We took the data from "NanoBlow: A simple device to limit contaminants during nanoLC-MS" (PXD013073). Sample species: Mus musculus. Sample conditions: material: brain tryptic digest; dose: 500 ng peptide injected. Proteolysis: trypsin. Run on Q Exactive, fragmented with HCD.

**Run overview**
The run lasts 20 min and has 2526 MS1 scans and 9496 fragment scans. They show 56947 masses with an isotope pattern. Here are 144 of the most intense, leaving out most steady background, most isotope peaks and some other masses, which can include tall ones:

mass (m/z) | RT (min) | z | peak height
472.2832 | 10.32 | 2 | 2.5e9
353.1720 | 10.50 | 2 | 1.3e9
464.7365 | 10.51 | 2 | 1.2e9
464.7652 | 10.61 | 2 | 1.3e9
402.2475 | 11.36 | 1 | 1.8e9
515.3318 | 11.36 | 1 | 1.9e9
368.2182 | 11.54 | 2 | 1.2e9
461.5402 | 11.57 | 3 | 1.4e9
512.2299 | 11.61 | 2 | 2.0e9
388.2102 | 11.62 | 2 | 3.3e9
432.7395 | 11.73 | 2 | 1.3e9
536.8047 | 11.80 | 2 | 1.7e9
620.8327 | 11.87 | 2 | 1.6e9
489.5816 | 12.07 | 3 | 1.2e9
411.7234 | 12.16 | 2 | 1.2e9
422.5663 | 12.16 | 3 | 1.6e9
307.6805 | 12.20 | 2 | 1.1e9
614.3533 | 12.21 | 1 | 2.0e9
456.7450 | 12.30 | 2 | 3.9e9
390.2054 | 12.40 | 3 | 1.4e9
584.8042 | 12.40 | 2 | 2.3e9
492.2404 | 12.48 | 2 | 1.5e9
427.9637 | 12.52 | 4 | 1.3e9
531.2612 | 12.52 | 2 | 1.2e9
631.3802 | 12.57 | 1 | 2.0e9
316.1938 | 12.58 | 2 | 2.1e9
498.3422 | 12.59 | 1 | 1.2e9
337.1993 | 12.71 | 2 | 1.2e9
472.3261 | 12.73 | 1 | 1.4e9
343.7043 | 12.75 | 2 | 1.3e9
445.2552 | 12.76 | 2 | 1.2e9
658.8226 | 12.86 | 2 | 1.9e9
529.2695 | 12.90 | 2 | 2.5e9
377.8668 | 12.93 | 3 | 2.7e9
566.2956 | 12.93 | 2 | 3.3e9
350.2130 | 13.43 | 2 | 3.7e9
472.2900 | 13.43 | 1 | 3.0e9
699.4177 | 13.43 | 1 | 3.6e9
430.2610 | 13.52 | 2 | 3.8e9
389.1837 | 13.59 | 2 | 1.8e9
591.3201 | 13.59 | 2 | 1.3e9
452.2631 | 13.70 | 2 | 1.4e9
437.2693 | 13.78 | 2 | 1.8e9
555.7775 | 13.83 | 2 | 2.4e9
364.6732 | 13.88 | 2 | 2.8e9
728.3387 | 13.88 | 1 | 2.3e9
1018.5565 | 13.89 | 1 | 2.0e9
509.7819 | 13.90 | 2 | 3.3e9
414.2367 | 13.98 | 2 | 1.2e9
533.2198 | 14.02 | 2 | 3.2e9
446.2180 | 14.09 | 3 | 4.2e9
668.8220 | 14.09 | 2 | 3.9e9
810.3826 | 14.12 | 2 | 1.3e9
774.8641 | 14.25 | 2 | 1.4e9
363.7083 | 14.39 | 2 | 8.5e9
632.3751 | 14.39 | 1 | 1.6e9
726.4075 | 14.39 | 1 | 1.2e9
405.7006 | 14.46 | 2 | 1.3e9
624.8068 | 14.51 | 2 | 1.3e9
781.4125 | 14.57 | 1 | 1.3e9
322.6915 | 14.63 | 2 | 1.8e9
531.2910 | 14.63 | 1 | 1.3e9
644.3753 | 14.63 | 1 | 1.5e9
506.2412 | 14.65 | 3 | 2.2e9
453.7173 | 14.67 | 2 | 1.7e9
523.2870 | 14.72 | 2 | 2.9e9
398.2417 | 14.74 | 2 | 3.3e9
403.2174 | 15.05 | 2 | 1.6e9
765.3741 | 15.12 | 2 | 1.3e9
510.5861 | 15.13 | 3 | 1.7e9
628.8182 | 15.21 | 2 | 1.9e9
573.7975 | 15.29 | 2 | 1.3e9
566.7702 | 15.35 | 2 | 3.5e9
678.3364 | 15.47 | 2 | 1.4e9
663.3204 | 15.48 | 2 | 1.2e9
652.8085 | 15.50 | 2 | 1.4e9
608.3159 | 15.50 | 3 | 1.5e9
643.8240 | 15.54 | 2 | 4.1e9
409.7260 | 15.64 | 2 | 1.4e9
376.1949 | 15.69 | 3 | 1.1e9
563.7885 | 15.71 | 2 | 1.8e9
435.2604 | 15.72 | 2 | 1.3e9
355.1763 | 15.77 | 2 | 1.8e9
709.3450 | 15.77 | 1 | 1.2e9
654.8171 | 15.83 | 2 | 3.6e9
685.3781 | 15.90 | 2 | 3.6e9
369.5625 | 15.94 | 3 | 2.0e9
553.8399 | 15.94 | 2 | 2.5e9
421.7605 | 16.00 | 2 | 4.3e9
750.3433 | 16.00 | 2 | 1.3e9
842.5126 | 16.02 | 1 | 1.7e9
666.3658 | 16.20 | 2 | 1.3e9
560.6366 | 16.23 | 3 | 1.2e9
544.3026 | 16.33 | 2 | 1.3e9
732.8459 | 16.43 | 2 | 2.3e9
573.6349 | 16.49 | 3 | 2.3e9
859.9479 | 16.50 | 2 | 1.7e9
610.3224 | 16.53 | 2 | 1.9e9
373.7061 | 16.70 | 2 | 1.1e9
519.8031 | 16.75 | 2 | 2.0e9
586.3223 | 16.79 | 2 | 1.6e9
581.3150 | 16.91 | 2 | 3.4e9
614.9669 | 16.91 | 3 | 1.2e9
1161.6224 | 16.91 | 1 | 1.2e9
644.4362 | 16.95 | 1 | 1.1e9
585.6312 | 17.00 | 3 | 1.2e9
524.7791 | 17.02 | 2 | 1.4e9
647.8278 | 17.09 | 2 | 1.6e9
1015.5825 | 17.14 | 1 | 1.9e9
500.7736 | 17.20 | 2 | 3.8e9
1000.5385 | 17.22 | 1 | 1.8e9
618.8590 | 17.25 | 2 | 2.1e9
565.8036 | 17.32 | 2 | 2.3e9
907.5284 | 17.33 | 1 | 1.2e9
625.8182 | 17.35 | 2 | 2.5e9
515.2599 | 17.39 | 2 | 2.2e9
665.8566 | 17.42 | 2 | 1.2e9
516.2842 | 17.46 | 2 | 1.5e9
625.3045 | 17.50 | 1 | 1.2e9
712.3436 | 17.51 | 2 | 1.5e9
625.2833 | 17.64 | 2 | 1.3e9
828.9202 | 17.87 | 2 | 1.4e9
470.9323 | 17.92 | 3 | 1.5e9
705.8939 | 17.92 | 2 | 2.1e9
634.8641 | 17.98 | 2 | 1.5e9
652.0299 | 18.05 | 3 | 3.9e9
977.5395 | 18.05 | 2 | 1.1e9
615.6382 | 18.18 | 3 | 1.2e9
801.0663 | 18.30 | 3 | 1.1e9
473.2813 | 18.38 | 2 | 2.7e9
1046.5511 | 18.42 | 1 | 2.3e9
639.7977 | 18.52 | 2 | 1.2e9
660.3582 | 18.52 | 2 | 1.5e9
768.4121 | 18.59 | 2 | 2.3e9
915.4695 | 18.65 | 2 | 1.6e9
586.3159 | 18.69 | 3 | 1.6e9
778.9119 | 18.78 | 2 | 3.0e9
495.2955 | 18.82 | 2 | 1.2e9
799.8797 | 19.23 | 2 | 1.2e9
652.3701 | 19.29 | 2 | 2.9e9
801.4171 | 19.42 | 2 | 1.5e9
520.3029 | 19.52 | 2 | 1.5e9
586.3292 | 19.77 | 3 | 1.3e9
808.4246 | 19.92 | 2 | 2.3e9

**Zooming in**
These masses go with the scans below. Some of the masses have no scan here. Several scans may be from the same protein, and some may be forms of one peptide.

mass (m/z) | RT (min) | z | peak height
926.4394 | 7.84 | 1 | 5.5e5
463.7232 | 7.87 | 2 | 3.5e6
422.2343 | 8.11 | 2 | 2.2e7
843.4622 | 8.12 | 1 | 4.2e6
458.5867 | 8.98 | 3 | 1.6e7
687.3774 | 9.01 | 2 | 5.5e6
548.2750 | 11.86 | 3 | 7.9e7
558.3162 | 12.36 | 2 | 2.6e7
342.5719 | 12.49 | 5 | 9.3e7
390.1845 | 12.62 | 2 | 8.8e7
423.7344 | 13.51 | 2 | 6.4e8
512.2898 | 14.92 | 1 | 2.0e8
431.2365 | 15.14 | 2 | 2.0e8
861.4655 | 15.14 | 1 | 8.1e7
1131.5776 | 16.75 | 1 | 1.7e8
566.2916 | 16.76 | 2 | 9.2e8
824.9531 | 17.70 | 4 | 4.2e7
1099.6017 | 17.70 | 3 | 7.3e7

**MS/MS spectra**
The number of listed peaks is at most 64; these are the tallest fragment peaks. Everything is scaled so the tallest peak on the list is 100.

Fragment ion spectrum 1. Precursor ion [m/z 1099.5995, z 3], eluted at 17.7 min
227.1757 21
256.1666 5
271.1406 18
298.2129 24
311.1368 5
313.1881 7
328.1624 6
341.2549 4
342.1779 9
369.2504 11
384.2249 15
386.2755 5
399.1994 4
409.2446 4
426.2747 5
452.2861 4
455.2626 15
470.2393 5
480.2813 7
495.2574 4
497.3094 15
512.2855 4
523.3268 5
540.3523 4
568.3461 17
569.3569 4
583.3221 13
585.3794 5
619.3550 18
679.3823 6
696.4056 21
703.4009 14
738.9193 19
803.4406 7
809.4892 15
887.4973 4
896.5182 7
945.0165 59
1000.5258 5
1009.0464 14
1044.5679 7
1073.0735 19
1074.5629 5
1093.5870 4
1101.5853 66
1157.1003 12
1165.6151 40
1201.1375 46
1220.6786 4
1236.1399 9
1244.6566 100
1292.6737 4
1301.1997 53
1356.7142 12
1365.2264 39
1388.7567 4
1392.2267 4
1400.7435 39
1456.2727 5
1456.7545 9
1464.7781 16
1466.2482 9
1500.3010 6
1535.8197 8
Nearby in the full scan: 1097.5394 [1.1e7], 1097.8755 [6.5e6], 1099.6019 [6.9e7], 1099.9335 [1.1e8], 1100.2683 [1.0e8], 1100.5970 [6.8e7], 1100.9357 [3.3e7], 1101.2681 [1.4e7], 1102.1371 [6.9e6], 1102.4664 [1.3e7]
Interpretation: ILAAQAQLSAQGGAQPSVEAPAPPRPTATQLTR
Confidence in the match: 99%
Protein: Mitochondrial glutamate carrier 1 (Slc25a22, Q9D6M3)
Peak assignments:
y25^2: 1244.6566
y22^2: 1101.5853
y18^2: 945.0165
y26^2: 1301.1997
y24^2: 1201.1375
y23^2: 1165.6151
y28^2: 1400.7435
y27^2: 1365.2264
b3: 298.2129
b7: 696.4056
b2: 227.1757
y14^2: 738.9193
y21^2: 1073.0735
y11^2: 619.3550
int(AAQ): 271.1406
b6: 568.3461
y29^2: 1464.7781
b8: 809.4892
int(LAAQ): 384.2249
b5: 497.3094
y13^2: 703.4009
y19^2: 1009.0464
y23-NH3^2: 1157.1003
y27-NH3^2: 1356.7142
b4: 369.2504
y25-NH3^2: 1236.1399
int(AAQA): 342.1779
y31^2: 1535.8197
y20^2: 1044.5679
y15^2: 803.4406
int(AQL): 313.1881
b9: 896.5182
b5-NH3: 480.2813
int(QAQ): 328.1624
b7-NH3: 679.3823
y30^2: 1500.3010
y19-NH3^2: 1000.5258
int(LAA): 256.1666
y26-NH3^2: 1292.6737
int(AQAQ): 399.1994
precursor-H2O^3: 1093.5870
y13-NH3: 1388.7567
y11-NH3: 1220.6786
a4: 341.2549
a6: 540.3523
y8: 887.4973
y28-NH3^2: 1392.2267

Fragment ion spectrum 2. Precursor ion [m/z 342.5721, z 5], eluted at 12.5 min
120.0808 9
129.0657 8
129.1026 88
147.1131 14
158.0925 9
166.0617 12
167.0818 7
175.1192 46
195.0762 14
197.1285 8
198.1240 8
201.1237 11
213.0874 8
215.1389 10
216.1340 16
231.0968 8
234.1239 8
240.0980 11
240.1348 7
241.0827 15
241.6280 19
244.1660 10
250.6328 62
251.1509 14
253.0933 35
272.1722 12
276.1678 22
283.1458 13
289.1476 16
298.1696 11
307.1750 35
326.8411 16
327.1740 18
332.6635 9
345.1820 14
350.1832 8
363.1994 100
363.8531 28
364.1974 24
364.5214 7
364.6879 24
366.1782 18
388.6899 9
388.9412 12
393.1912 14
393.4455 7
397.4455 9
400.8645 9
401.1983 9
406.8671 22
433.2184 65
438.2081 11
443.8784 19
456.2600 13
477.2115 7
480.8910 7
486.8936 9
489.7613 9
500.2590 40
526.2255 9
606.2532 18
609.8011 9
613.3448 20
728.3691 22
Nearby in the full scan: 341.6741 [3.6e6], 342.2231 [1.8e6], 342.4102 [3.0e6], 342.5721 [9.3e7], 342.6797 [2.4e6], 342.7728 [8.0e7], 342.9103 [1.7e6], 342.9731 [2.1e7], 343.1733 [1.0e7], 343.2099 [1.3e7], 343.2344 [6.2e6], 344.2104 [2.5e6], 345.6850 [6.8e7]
Interpretation: SKEEQELHDIHSTR
Confidence in the match: 99%
Protein: Neuronal membrane glycoprotein M6-a (Gpm6a, P35802)
Peak assignments:
y3: 363.1994
y7^2: 433.2184
y4^2: 250.6328
y1: 175.1192
y4: 500.2590
int(HD): 253.0933
y5^2: 307.1750
y6^2: 364.6879
y6: 728.3691
y2: 276.1678
y5: 613.3448
y4-H2O^2: 241.6280
y8^3 isotope: 327.1740
int(LHD): 366.1782
y7^3: 289.1476
y8^3: 326.8411
b2: 216.1340
int(LH): 251.1509
y5-H2O^2: 298.1696
y8^2: 489.7613
y1-NH3: 158.0925
y10-NH3^2: 609.8011
b2-H2O: 198.1240

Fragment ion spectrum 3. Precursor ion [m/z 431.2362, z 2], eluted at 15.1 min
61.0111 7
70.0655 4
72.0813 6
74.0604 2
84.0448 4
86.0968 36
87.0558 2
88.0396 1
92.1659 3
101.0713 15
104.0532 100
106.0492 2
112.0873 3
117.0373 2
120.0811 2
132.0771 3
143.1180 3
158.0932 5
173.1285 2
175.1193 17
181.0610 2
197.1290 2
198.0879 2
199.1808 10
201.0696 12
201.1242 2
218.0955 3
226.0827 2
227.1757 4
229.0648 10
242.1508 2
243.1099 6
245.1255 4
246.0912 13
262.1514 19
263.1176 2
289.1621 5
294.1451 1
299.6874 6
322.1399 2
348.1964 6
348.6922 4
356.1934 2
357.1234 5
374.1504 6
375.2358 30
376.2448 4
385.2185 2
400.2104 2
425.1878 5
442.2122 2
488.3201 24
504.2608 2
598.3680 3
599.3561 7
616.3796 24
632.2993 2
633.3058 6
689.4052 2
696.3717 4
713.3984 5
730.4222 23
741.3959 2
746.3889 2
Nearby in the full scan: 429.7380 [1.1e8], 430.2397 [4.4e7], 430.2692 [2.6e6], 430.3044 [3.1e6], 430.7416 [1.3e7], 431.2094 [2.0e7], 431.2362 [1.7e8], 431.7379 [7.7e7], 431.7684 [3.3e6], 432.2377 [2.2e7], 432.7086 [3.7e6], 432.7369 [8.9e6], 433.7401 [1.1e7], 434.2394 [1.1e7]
Interpretation: MNQLLSR
Confidence in the match: 99%
Protein: Synapsin-2 (Syn2, Q64332)
Peak assignments:
M immonium: 104.0532
L/I immonium: 86.0968
y3: 375.2358
y4: 488.3201
y5: 616.3796
y6: 730.4222
y2: 262.1514
y1: 175.1193
Q immonium: 101.0713
b2: 246.0912
b2-NH3: 229.0648
int(LL-CO): 199.1808
y5-NH3: 599.3561
int(NQ): 243.1099
b3: 374.1504
y5-H2O^2: 299.6874
y1-NH3: 158.0932
y6-NH3: 713.3984
b3-NH3: 357.1234
y2-NH3: 245.1255
Q-NH3 immonium: 84.0448
int(LL): 227.1757
a2: 218.0955
y5-H2O: 598.3680
R-NH3 immonium: 112.0873
N immonium: 87.0558
int(NQL): 356.1934
int(LS-CO): 173.1285
int(LS): 201.1242
int(QL): 242.1508

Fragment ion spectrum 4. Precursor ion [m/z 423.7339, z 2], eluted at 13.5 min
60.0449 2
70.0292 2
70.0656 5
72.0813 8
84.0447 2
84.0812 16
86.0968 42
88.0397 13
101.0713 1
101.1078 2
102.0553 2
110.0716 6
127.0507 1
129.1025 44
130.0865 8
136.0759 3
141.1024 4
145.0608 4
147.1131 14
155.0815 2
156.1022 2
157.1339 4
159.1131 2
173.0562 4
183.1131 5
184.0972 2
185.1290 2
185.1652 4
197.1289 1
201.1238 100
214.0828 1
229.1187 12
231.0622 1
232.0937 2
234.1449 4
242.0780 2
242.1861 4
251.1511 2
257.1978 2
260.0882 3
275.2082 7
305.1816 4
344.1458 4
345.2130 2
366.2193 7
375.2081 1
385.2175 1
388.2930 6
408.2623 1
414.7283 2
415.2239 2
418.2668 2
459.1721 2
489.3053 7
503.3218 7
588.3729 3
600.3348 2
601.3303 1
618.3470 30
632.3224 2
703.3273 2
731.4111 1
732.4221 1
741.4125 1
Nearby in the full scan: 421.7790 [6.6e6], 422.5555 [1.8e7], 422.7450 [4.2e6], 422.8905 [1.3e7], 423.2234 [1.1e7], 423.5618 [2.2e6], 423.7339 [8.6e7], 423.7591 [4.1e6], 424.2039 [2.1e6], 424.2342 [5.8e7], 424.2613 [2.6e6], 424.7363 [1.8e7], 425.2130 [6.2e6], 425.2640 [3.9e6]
Interpretation: unknown

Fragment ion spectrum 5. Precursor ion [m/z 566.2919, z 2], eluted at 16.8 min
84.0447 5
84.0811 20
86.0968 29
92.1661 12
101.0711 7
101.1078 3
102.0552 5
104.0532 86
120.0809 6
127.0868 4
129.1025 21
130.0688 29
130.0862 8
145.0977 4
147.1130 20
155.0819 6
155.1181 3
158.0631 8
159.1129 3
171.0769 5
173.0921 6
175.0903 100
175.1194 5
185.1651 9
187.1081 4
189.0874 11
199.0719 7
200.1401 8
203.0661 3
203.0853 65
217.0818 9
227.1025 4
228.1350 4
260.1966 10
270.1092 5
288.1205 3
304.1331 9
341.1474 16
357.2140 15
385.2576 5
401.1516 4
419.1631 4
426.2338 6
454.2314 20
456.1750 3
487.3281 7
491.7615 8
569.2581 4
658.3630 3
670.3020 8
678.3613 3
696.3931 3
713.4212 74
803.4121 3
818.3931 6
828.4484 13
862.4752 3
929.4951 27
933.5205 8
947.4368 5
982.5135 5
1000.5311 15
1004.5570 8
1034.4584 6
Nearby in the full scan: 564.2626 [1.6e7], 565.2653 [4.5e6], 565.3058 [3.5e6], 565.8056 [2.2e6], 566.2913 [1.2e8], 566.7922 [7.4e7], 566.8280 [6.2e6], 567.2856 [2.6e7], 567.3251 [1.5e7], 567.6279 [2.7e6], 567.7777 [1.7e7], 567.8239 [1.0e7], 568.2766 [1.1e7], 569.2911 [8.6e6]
Interpretation: MATDPENIIK
Confidence in the match: 99%
Protein: Synaptophysin (Syp, Q62277)
Peak assignments:
a2: 175.0903
M immonium: 104.0532
y6: 713.4212
b2: 203.0853
L/I immonium: 86.0968
y8: 929.4951
y1-H2O: 129.1025
K-NH3 immonium: 84.0811
y1: 147.1130
int(PENI): 454.2314
int(PEN): 341.1474
y9: 1000.5311
y6^2: 357.2140
y7: 828.4484
int(TD-CO): 189.0874
y2: 260.1966
b3: 304.1331
int(TD): 217.0818
int(NI-CO): 200.1401
y1-NH3: 130.0862
y9-H2O^2: 491.7615
y4: 487.3281
int(TD-H2O): 199.0719
int(AT): 173.0921
int(AT-H2O): 155.0819
int(ATD-H2O): 270.1092
E-H2O immonium: 84.0447
E immonium: 102.0552
y9-H2O: 982.5135
b4: 419.1631
int(PE): 227.1025
int(NI): 228.1350
int(AT-CO): 145.0977
b4-H2O: 401.1516
K immonium: 101.1078
int(ATD): 288.1205
y6-NH3: 696.3931
int(DPEN): 456.1750

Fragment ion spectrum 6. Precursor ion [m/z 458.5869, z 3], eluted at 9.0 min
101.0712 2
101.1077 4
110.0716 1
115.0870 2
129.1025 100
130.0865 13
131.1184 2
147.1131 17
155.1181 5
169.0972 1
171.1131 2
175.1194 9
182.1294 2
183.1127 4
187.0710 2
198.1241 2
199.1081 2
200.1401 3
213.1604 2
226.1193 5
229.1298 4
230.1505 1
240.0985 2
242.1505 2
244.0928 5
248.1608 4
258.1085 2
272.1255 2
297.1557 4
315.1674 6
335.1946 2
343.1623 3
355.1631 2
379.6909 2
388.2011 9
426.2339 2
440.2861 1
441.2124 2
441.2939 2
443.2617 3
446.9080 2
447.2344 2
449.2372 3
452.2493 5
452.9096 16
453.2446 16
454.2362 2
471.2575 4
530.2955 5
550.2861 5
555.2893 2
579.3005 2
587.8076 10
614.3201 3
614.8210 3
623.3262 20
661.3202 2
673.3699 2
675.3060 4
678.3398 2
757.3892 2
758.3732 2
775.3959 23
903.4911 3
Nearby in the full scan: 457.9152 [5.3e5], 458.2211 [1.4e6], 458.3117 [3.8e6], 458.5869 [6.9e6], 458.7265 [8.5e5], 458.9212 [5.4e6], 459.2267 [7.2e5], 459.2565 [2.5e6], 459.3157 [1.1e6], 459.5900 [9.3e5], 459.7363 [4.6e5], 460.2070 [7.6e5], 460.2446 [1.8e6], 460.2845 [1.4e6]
Interpretation: KADGVKPQTNSTK
Confidence in the match: 99%
Protein: Calcium/calmodulin-dependent protein kinase type II subunit beta (Camk2b, P28652)
Peak assignments:
y1-H2O: 129.1025
y7: 775.3959
y12^2: 623.3262
y1: 147.1131
b5-H2O: 453.2446
precursor-NH3^3: 452.9096
y1-NH3: 130.0865
y11^2: 587.8076
y7^2: 388.2011
b3: 315.1674
y10^2: 530.2955
int(ADG): 244.0928
y8^2: 452.2493
int(PQ): 226.1193
y5: 550.2861
a1: 101.1077
y2: 248.1608
b3-H2O: 297.1557
b5: 471.2575
b2-NH3: 183.1127
int(ADGV): 343.1623
y8: 903.4911
b12^2 isotope: 614.8210
a5: 443.2617
b12^2: 614.3201
y4: 449.2372
b2: 200.1401
int(AD): 187.0710
y6: 678.3398
y11-NH3^2: 579.3005
y7-NH3: 758.3732
y3: 335.1946
b2-H2O: 182.1294
int(PQ-CO): 198.1241
b4-NH3: 355.1631
y6-NH3: 661.3202
y7-NH3^2: 379.6909
int(DGV): 272.1255
int(PQTN): 441.2124
y7-H2O: 757.3892
b11-NH3^2: 555.2893
Q immonium: 101.0712
y2-H2O: 230.1505

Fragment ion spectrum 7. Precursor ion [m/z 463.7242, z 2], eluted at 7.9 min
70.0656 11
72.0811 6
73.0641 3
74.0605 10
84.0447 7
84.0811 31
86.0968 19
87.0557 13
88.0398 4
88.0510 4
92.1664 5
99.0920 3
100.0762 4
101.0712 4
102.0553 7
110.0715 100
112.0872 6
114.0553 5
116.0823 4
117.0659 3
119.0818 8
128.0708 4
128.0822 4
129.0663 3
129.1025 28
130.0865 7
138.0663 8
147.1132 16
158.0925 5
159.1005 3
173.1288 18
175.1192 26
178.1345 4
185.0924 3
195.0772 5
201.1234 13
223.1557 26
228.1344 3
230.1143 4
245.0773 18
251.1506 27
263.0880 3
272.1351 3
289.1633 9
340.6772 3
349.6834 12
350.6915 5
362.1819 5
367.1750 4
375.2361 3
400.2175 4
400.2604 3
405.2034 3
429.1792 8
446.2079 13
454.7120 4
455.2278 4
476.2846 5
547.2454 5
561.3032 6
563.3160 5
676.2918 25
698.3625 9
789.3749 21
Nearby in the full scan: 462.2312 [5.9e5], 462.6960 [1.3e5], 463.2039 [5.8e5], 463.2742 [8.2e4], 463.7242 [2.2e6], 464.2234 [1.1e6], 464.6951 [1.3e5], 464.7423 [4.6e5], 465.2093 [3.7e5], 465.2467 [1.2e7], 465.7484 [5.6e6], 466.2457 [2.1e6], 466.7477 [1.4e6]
Interpretation: HLEEENR
Confidence in the match: 99%
Protein: Methylglutaconyl-CoA hydratase, mitochondrial (Auh, Q9JLZ3)
Peak assignments:
H immonium: 110.0715
b2: 251.1506
a2: 223.1557
y1: 175.1192
y5: 676.2918
y6: 789.3749
L/I immonium: 86.0968
N immonium: 87.0557
y2: 289.1633
E-H2O immonium: 84.0447
E immonium: 102.0553
R-NH3 immonium: 112.0872
y1-NH3: 158.0925
b3-H2O: 362.1819
y4: 547.2454
precursor-H2O^2: 454.7120
y2-NH3: 272.1351

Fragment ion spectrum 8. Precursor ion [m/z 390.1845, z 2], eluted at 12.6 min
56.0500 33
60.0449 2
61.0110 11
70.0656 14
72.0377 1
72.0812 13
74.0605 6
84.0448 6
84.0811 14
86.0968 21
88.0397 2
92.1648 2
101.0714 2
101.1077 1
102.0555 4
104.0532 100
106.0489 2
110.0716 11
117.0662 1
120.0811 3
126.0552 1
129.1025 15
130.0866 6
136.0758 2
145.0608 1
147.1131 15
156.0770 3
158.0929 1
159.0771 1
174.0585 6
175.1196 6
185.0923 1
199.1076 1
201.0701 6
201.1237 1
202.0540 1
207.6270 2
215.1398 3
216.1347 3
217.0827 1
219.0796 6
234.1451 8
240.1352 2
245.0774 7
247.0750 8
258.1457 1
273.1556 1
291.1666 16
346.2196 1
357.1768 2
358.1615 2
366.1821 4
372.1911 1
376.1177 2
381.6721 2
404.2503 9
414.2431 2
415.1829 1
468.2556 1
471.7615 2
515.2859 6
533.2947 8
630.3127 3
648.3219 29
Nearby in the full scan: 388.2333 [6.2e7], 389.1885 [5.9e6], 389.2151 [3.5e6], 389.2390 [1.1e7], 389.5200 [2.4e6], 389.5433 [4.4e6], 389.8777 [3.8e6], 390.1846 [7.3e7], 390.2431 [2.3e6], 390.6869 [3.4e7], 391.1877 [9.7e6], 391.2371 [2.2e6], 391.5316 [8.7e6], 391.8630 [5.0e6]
Interpretation: MDELGSK
Confidence in the match: 99%
Protein: Claudin-11 (Cldn11, Q60771)
Peak assignments:
M immonium: 104.0532
y6: 648.3219
L/I immonium: 86.0968
y3: 291.1666
y1-H2O: 129.1025
y1: 147.1131
K-NH3 immonium: 84.0811
y4: 404.2503
y5: 533.2947
b2: 247.0750
y2: 234.1451
int(DE): 245.0774
E-H2O immonium: 84.0448
a2: 219.0796
y1-NH3: 130.0866
y5-H2O: 515.2859
E immonium: 102.0555
y6-H2O: 630.3127
y2-H2O: 216.1347
b3: 376.1177
D immonium: 88.0397
precursor-NH3^2: 381.6721
int(DEL): 358.1615
S immonium: 60.0449
int(DELG): 415.1829
int(GS): 145.0608
y3-H2O: 273.1556
int(DE-CO): 217.0827
K immonium: 101.1077
y5-H2O^2: 258.1457
int(GS-CO): 117.0662

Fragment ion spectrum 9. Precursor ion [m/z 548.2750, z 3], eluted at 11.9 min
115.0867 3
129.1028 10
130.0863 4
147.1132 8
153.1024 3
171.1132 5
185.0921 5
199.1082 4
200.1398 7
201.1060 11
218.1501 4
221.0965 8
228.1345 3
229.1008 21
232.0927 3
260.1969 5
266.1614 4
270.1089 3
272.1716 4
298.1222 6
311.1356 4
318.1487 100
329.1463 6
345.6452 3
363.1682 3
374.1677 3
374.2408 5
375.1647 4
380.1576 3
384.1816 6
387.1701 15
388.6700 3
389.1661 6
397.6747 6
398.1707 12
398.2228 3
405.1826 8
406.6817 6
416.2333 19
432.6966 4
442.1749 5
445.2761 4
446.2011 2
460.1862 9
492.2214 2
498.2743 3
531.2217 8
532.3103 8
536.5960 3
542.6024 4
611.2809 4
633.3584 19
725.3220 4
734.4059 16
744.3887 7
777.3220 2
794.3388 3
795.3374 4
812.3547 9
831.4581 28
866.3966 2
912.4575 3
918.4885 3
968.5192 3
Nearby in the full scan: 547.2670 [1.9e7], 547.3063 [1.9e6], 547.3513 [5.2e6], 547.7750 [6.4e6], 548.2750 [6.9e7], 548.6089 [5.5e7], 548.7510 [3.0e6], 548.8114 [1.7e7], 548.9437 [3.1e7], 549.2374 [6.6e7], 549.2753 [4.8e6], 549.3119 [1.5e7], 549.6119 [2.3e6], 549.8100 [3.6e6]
Interpretation: HKDTENSPTTSANLK
Confidence in the match: 99%
Protein: Breast carcinoma-amplified sequence 1 homolog (Bcas1, Q80YN3)
Peak assignments:
y8: 831.4581
y8^2: 416.2333
y6: 633.3584
y7: 734.4059
b7-NH3^2: 398.1707
y1-H2O: 129.1028
b7: 812.3547
y5: 532.3103
y1: 147.1132
b7^2: 406.6817
b7-H2O^2: 397.6747
y3: 374.2408
y2: 260.1969
b2: 266.1614
b6: 725.3220
y4: 445.2761
y1-NH3: 130.0863
precursor-NH3^3: 542.6024
b5: 611.2809
int(TSAN): 374.1677
y9: 918.4885
b7-H2O: 794.3388
b6^2: 363.1682
b8-H2O^2: 446.2011

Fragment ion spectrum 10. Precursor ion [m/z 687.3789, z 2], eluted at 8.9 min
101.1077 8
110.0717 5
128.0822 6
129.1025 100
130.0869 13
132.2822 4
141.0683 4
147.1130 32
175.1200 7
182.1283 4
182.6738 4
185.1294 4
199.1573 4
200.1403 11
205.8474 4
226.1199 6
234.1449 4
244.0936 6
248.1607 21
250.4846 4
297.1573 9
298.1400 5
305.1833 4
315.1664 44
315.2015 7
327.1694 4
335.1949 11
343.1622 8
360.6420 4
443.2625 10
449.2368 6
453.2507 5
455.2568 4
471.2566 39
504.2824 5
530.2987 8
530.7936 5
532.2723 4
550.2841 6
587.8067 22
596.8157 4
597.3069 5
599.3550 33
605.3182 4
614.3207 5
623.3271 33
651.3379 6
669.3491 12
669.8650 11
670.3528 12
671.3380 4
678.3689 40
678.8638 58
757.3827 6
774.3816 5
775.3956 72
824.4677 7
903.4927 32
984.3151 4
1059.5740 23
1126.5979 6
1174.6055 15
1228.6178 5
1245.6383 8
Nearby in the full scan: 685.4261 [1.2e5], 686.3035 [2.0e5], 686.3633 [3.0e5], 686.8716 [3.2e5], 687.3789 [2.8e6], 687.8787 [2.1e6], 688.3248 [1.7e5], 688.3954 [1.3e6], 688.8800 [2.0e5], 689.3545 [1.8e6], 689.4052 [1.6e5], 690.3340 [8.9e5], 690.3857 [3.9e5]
The same neutral mass as scan 6, at another charge and at about the same time. Recurring here: that scan's y3, y4, y5, y7, y8, y10^2, y11^2 and y12^2.
Interpretation: KADGVKPQTNSTK
Confidence in the match: 99%
Protein: Calcium/calmodulin-dependent protein kinase type II subunit beta (Camk2b, P28652)
Peak assignments:
y1-H2O: 129.1025
y7: 775.3956
precursor-NH3^2: 678.8638
b3: 315.1664
precursor-H2O^2: 678.3689
b5: 471.2566
b6: 599.3550
y12^2: 623.3271
y8: 903.4927
y1: 147.1130
y10: 1059.5740
y11^2: 587.8067
y2: 248.1607
y11: 1174.6055
y1-NH3: 130.0869
b2: 200.1403
y3: 335.1949
a5: 443.2625
b3-H2O: 297.1573
a1: 101.1077
int(ADGV): 343.1622
y12: 1245.6383
y10^2: 530.2987
b8: 824.4677
y7-H2O: 757.3827
int(ADG): 244.0936
b11: 1126.5979
int(PQ): 226.1199
y4: 449.2368
y5: 550.2841
y12-NH3: 1228.6178
b5-H2O: 453.2507
b12^2: 614.3207
b3-NH3: 298.1400
b12-H2O^2: 605.3182
y5-H2O: 532.2723
b2-H2O: 182.1283
int(PQT): 327.1694

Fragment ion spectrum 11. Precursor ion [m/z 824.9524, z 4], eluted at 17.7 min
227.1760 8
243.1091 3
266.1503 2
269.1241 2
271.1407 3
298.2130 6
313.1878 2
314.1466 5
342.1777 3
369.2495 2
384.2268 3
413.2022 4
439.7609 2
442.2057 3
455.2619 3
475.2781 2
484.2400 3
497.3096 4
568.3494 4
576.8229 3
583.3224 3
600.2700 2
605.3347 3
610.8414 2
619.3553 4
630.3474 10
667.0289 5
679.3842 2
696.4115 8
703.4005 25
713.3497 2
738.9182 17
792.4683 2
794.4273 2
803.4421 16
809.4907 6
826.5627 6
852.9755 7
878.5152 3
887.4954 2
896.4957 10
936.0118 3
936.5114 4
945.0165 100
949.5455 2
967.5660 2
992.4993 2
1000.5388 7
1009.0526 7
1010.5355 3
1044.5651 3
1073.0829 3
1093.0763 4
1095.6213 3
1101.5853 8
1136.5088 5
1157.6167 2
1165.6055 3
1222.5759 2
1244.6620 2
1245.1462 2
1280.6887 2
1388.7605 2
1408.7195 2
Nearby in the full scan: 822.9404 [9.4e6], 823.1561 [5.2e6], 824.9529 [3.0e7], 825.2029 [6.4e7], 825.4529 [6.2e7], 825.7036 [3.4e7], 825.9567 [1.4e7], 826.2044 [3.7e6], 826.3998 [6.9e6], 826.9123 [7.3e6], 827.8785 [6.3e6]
Same neutral mass as scan 1, at another charge and at about the same time. Shared peaks include that scan's y15^2, y18^2, y19^2, y20^2, y21^2, y22^2, y23^2 and y25^2.
Interpretation: ILAAQAQLSAQGGAQPSVEAPAPPRPTATQLTR
Confidence in the match: 99%
Protein: Mitochondrial glutamate carrier 1 (Slc25a22, Q9D6M3)
Peak assignments:
y18^2: 945.0165
y13^2: 703.4005
y14^2: 738.9182
y15^2: 803.4421
y18^3: 630.3474
y17^2: 896.4957
b7: 696.4115
y22^2: 1101.5853
b2: 227.1760
y16^2: 852.9755
y30^3: 1000.5388
y19^2: 1009.0526
b8: 809.4907
b3: 298.2130
int(AQGG): 314.1466
y11^2: 619.3553
b5: 497.3096
y22-NH3^2: 1093.0763
y18-NH3^2: 936.5114
b6: 568.3494
int(PSVE): 413.2022
int(PSVEA): 484.2400
int(QGG): 243.1091
y21^2: 1073.0829
int(AAQA): 342.1777
int(AAQ): 271.1407
y18-H2O^2: 936.0118
int(LAAQ): 384.2268
b9-H2O: 878.5152
y23^2: 1165.6055
b11: 1095.6213
y20^2: 1044.5651
b10-H2O: 949.5455
b4: 369.2495
int(PAP): 266.1503
b10: 967.5660
b7-NH3: 679.3842
y11-NH3^2: 610.8414
y25^2: 1244.6620
b8-NH3: 792.4683
y8: 887.4954
y13-NH3: 1388.7605
y15-H2O^2: 794.4273
b14: 1280.6887
int(AQL): 313.1878

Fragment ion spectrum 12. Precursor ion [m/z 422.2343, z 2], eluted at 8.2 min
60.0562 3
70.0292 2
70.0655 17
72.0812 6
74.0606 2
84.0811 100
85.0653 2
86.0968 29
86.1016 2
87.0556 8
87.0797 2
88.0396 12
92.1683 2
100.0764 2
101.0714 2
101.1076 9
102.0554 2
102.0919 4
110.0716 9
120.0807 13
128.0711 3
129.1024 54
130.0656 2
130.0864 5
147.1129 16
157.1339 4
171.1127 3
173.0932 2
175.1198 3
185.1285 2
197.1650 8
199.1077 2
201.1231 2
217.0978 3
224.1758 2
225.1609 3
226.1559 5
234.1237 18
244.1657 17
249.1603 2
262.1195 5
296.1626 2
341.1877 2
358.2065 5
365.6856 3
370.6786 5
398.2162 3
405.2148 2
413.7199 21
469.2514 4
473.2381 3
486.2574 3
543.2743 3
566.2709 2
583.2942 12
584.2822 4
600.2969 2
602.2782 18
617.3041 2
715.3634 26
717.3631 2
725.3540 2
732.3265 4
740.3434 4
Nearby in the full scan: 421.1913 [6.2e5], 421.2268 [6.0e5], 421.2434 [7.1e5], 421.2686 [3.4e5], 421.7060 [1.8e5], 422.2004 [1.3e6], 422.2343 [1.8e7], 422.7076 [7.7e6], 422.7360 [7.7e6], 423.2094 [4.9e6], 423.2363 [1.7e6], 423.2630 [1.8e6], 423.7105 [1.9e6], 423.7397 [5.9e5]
Interpretation: KLEDNPK
Confidence in the match: 99%
Protein: Elongation factor 1-alpha 2 (Eef1a2, P62631)
Peak assignments:
K-NH3 immonium: 84.0811
y1-H2O: 129.1024
L/I immonium: 86.0968
y6: 715.3634
precursor-NH3^2: 413.7199
y5: 602.2782
y2: 244.1657
P immonium: 70.0655
y1: 147.1129
D immonium: 88.0396
a1: 101.1076
N immonium: 87.0556
y3: 358.2065
y1-NH3: 130.0864
y2-H2O: 226.1559
b4: 486.2574
y4: 473.2381
b2-NH3: 225.1609
E immonium: 102.0554
b5: 600.2969
b2-H2O: 224.1758

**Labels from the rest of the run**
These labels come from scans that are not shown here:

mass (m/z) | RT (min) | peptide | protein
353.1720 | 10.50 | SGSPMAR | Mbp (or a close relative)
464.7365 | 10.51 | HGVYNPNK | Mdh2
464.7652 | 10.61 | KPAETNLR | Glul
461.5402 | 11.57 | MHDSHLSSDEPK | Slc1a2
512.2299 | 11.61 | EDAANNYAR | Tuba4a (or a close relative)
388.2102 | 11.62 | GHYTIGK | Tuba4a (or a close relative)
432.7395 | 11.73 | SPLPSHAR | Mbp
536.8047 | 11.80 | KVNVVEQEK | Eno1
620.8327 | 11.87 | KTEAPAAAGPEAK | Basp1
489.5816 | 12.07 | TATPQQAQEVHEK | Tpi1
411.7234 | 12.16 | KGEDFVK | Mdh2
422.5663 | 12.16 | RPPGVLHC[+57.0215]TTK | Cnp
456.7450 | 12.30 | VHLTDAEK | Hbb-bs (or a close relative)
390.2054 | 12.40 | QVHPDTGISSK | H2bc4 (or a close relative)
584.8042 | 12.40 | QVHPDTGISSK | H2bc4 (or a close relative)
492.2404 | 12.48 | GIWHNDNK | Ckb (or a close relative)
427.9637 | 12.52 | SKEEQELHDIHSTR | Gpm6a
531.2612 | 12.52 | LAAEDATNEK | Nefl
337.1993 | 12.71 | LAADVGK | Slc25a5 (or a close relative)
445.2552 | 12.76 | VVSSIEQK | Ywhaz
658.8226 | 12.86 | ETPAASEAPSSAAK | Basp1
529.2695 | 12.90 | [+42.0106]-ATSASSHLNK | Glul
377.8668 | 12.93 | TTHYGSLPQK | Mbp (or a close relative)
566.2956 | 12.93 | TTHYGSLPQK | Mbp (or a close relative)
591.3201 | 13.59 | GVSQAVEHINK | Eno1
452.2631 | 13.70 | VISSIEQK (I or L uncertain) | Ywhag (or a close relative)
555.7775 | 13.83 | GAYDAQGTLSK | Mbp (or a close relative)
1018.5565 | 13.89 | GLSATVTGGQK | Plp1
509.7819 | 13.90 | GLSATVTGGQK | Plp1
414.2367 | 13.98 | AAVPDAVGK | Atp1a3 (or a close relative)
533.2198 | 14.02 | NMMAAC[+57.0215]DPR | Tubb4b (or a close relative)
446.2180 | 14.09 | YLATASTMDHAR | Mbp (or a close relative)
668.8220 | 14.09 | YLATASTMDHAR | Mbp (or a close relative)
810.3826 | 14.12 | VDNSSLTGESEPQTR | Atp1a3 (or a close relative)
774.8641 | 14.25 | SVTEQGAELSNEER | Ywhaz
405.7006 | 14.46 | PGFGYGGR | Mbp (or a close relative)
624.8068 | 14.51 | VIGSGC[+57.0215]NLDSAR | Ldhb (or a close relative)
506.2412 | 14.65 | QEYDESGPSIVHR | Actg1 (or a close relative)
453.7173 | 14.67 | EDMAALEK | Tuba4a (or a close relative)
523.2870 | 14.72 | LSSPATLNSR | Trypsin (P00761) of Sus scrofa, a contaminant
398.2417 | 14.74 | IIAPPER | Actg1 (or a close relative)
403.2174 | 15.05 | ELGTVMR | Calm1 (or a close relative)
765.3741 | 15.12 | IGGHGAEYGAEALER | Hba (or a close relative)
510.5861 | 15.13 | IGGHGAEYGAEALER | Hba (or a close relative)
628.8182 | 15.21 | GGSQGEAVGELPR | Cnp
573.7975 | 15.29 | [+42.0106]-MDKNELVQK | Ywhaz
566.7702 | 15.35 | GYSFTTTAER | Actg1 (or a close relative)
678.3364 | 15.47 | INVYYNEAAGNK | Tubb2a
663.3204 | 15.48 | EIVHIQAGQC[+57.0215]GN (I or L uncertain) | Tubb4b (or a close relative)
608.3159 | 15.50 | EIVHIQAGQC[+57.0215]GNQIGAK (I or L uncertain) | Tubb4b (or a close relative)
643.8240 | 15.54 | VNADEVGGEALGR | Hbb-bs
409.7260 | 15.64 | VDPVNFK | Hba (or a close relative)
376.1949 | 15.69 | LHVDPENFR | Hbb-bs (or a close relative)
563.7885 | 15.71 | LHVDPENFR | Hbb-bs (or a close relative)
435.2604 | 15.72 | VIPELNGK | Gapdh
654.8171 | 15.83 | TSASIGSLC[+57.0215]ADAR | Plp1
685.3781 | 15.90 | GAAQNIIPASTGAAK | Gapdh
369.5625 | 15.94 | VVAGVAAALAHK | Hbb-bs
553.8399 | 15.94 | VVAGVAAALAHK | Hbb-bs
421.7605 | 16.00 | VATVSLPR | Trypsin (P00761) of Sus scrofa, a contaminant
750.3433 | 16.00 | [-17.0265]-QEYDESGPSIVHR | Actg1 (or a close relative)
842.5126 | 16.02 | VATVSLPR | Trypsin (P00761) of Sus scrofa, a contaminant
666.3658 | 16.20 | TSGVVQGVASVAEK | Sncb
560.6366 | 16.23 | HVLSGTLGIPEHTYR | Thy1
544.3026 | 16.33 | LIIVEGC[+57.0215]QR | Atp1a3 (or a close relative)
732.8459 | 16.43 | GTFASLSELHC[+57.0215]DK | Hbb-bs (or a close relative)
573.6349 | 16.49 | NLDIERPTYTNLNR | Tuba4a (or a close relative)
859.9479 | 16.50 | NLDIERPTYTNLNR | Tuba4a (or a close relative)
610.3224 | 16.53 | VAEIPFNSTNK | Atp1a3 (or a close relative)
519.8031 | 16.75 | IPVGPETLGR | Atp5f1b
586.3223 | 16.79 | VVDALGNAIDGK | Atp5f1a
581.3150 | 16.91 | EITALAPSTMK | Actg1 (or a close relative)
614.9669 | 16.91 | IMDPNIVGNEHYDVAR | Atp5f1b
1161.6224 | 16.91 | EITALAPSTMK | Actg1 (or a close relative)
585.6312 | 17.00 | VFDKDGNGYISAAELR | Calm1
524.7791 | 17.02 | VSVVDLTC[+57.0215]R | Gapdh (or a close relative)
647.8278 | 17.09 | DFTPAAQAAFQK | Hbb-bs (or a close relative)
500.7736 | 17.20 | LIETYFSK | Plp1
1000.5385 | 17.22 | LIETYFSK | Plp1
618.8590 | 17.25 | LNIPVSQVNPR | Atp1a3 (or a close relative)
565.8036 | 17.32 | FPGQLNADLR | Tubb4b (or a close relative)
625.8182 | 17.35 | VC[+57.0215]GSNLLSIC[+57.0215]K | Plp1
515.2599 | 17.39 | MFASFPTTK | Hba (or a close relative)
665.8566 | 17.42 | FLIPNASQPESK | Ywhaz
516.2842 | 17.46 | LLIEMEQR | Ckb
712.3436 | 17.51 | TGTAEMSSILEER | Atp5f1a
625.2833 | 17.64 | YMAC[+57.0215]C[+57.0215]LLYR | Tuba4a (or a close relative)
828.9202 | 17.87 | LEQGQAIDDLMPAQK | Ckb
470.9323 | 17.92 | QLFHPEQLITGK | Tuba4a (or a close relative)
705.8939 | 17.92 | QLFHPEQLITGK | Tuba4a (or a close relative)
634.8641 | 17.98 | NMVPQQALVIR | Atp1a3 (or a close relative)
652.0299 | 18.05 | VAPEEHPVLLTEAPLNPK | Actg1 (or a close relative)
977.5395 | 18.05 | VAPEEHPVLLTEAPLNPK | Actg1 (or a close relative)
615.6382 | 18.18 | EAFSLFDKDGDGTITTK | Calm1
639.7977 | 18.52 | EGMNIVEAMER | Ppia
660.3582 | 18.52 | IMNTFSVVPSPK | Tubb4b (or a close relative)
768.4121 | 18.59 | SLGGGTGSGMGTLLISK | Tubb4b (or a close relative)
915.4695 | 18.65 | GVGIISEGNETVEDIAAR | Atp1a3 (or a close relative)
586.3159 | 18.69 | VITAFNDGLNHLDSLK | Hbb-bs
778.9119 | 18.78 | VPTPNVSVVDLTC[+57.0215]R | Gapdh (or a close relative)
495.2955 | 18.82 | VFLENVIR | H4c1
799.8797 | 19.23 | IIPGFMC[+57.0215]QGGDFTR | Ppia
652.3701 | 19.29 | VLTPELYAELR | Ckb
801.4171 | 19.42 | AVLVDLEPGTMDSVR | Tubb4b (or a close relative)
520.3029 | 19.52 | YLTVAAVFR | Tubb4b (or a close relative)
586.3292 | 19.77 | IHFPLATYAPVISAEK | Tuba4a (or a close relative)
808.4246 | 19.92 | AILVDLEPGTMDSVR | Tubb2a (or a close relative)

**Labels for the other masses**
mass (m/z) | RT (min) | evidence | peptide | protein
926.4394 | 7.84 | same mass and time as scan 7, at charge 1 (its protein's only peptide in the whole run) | HLEEENR | Auh (rests on one peptide)
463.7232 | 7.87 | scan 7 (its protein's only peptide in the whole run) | HLEEENR | Auh (rests on one peptide)
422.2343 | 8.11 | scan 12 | KLEDNPK | Eef1a2
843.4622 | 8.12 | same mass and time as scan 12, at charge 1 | KLEDNPK | Eef1a2
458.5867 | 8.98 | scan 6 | KADGVKPQTNSTK | Camk2b
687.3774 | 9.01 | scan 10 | KADGVKPQTNSTK | Camk2b
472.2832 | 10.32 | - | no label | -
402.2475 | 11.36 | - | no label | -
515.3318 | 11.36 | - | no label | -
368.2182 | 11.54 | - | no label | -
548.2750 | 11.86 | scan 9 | HKDTENSPTTSANLK | Bcas1
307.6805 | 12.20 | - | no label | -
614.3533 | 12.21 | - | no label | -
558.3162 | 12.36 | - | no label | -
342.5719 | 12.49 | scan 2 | SKEEQELHDIHSTR | Gpm6a
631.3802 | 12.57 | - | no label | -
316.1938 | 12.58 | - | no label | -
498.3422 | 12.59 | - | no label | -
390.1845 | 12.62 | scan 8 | MDELGSK | Cldn11
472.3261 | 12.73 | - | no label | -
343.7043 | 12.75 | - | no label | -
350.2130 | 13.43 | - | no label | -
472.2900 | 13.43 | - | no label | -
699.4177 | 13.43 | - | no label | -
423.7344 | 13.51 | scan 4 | no label | -
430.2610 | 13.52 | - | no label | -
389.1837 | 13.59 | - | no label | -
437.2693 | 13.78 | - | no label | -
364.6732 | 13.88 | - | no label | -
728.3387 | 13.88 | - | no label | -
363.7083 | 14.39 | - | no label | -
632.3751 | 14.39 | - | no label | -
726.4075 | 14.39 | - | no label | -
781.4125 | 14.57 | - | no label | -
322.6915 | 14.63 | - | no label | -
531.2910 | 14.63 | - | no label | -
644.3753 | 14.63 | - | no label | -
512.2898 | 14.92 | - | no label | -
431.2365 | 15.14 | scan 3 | MNQLLSR | Syn2
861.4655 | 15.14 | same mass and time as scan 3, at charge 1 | MNQLLSR | Syn2
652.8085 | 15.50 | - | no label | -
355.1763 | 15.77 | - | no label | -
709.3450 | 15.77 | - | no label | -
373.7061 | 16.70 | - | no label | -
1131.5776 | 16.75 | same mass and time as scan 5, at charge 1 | MATDPENIIK | Syp
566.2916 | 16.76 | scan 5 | MATDPENIIK | Syp
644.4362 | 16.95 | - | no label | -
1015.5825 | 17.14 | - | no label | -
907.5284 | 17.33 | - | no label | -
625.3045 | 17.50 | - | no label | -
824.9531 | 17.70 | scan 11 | ILAAQAQLSAQGGAQPSVEAPAPPRPTATQLTR | Slc25a22
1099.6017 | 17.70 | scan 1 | ILAAQAQLSAQGGAQPSVEAPAPPRPTATQLTR | Slc25a22
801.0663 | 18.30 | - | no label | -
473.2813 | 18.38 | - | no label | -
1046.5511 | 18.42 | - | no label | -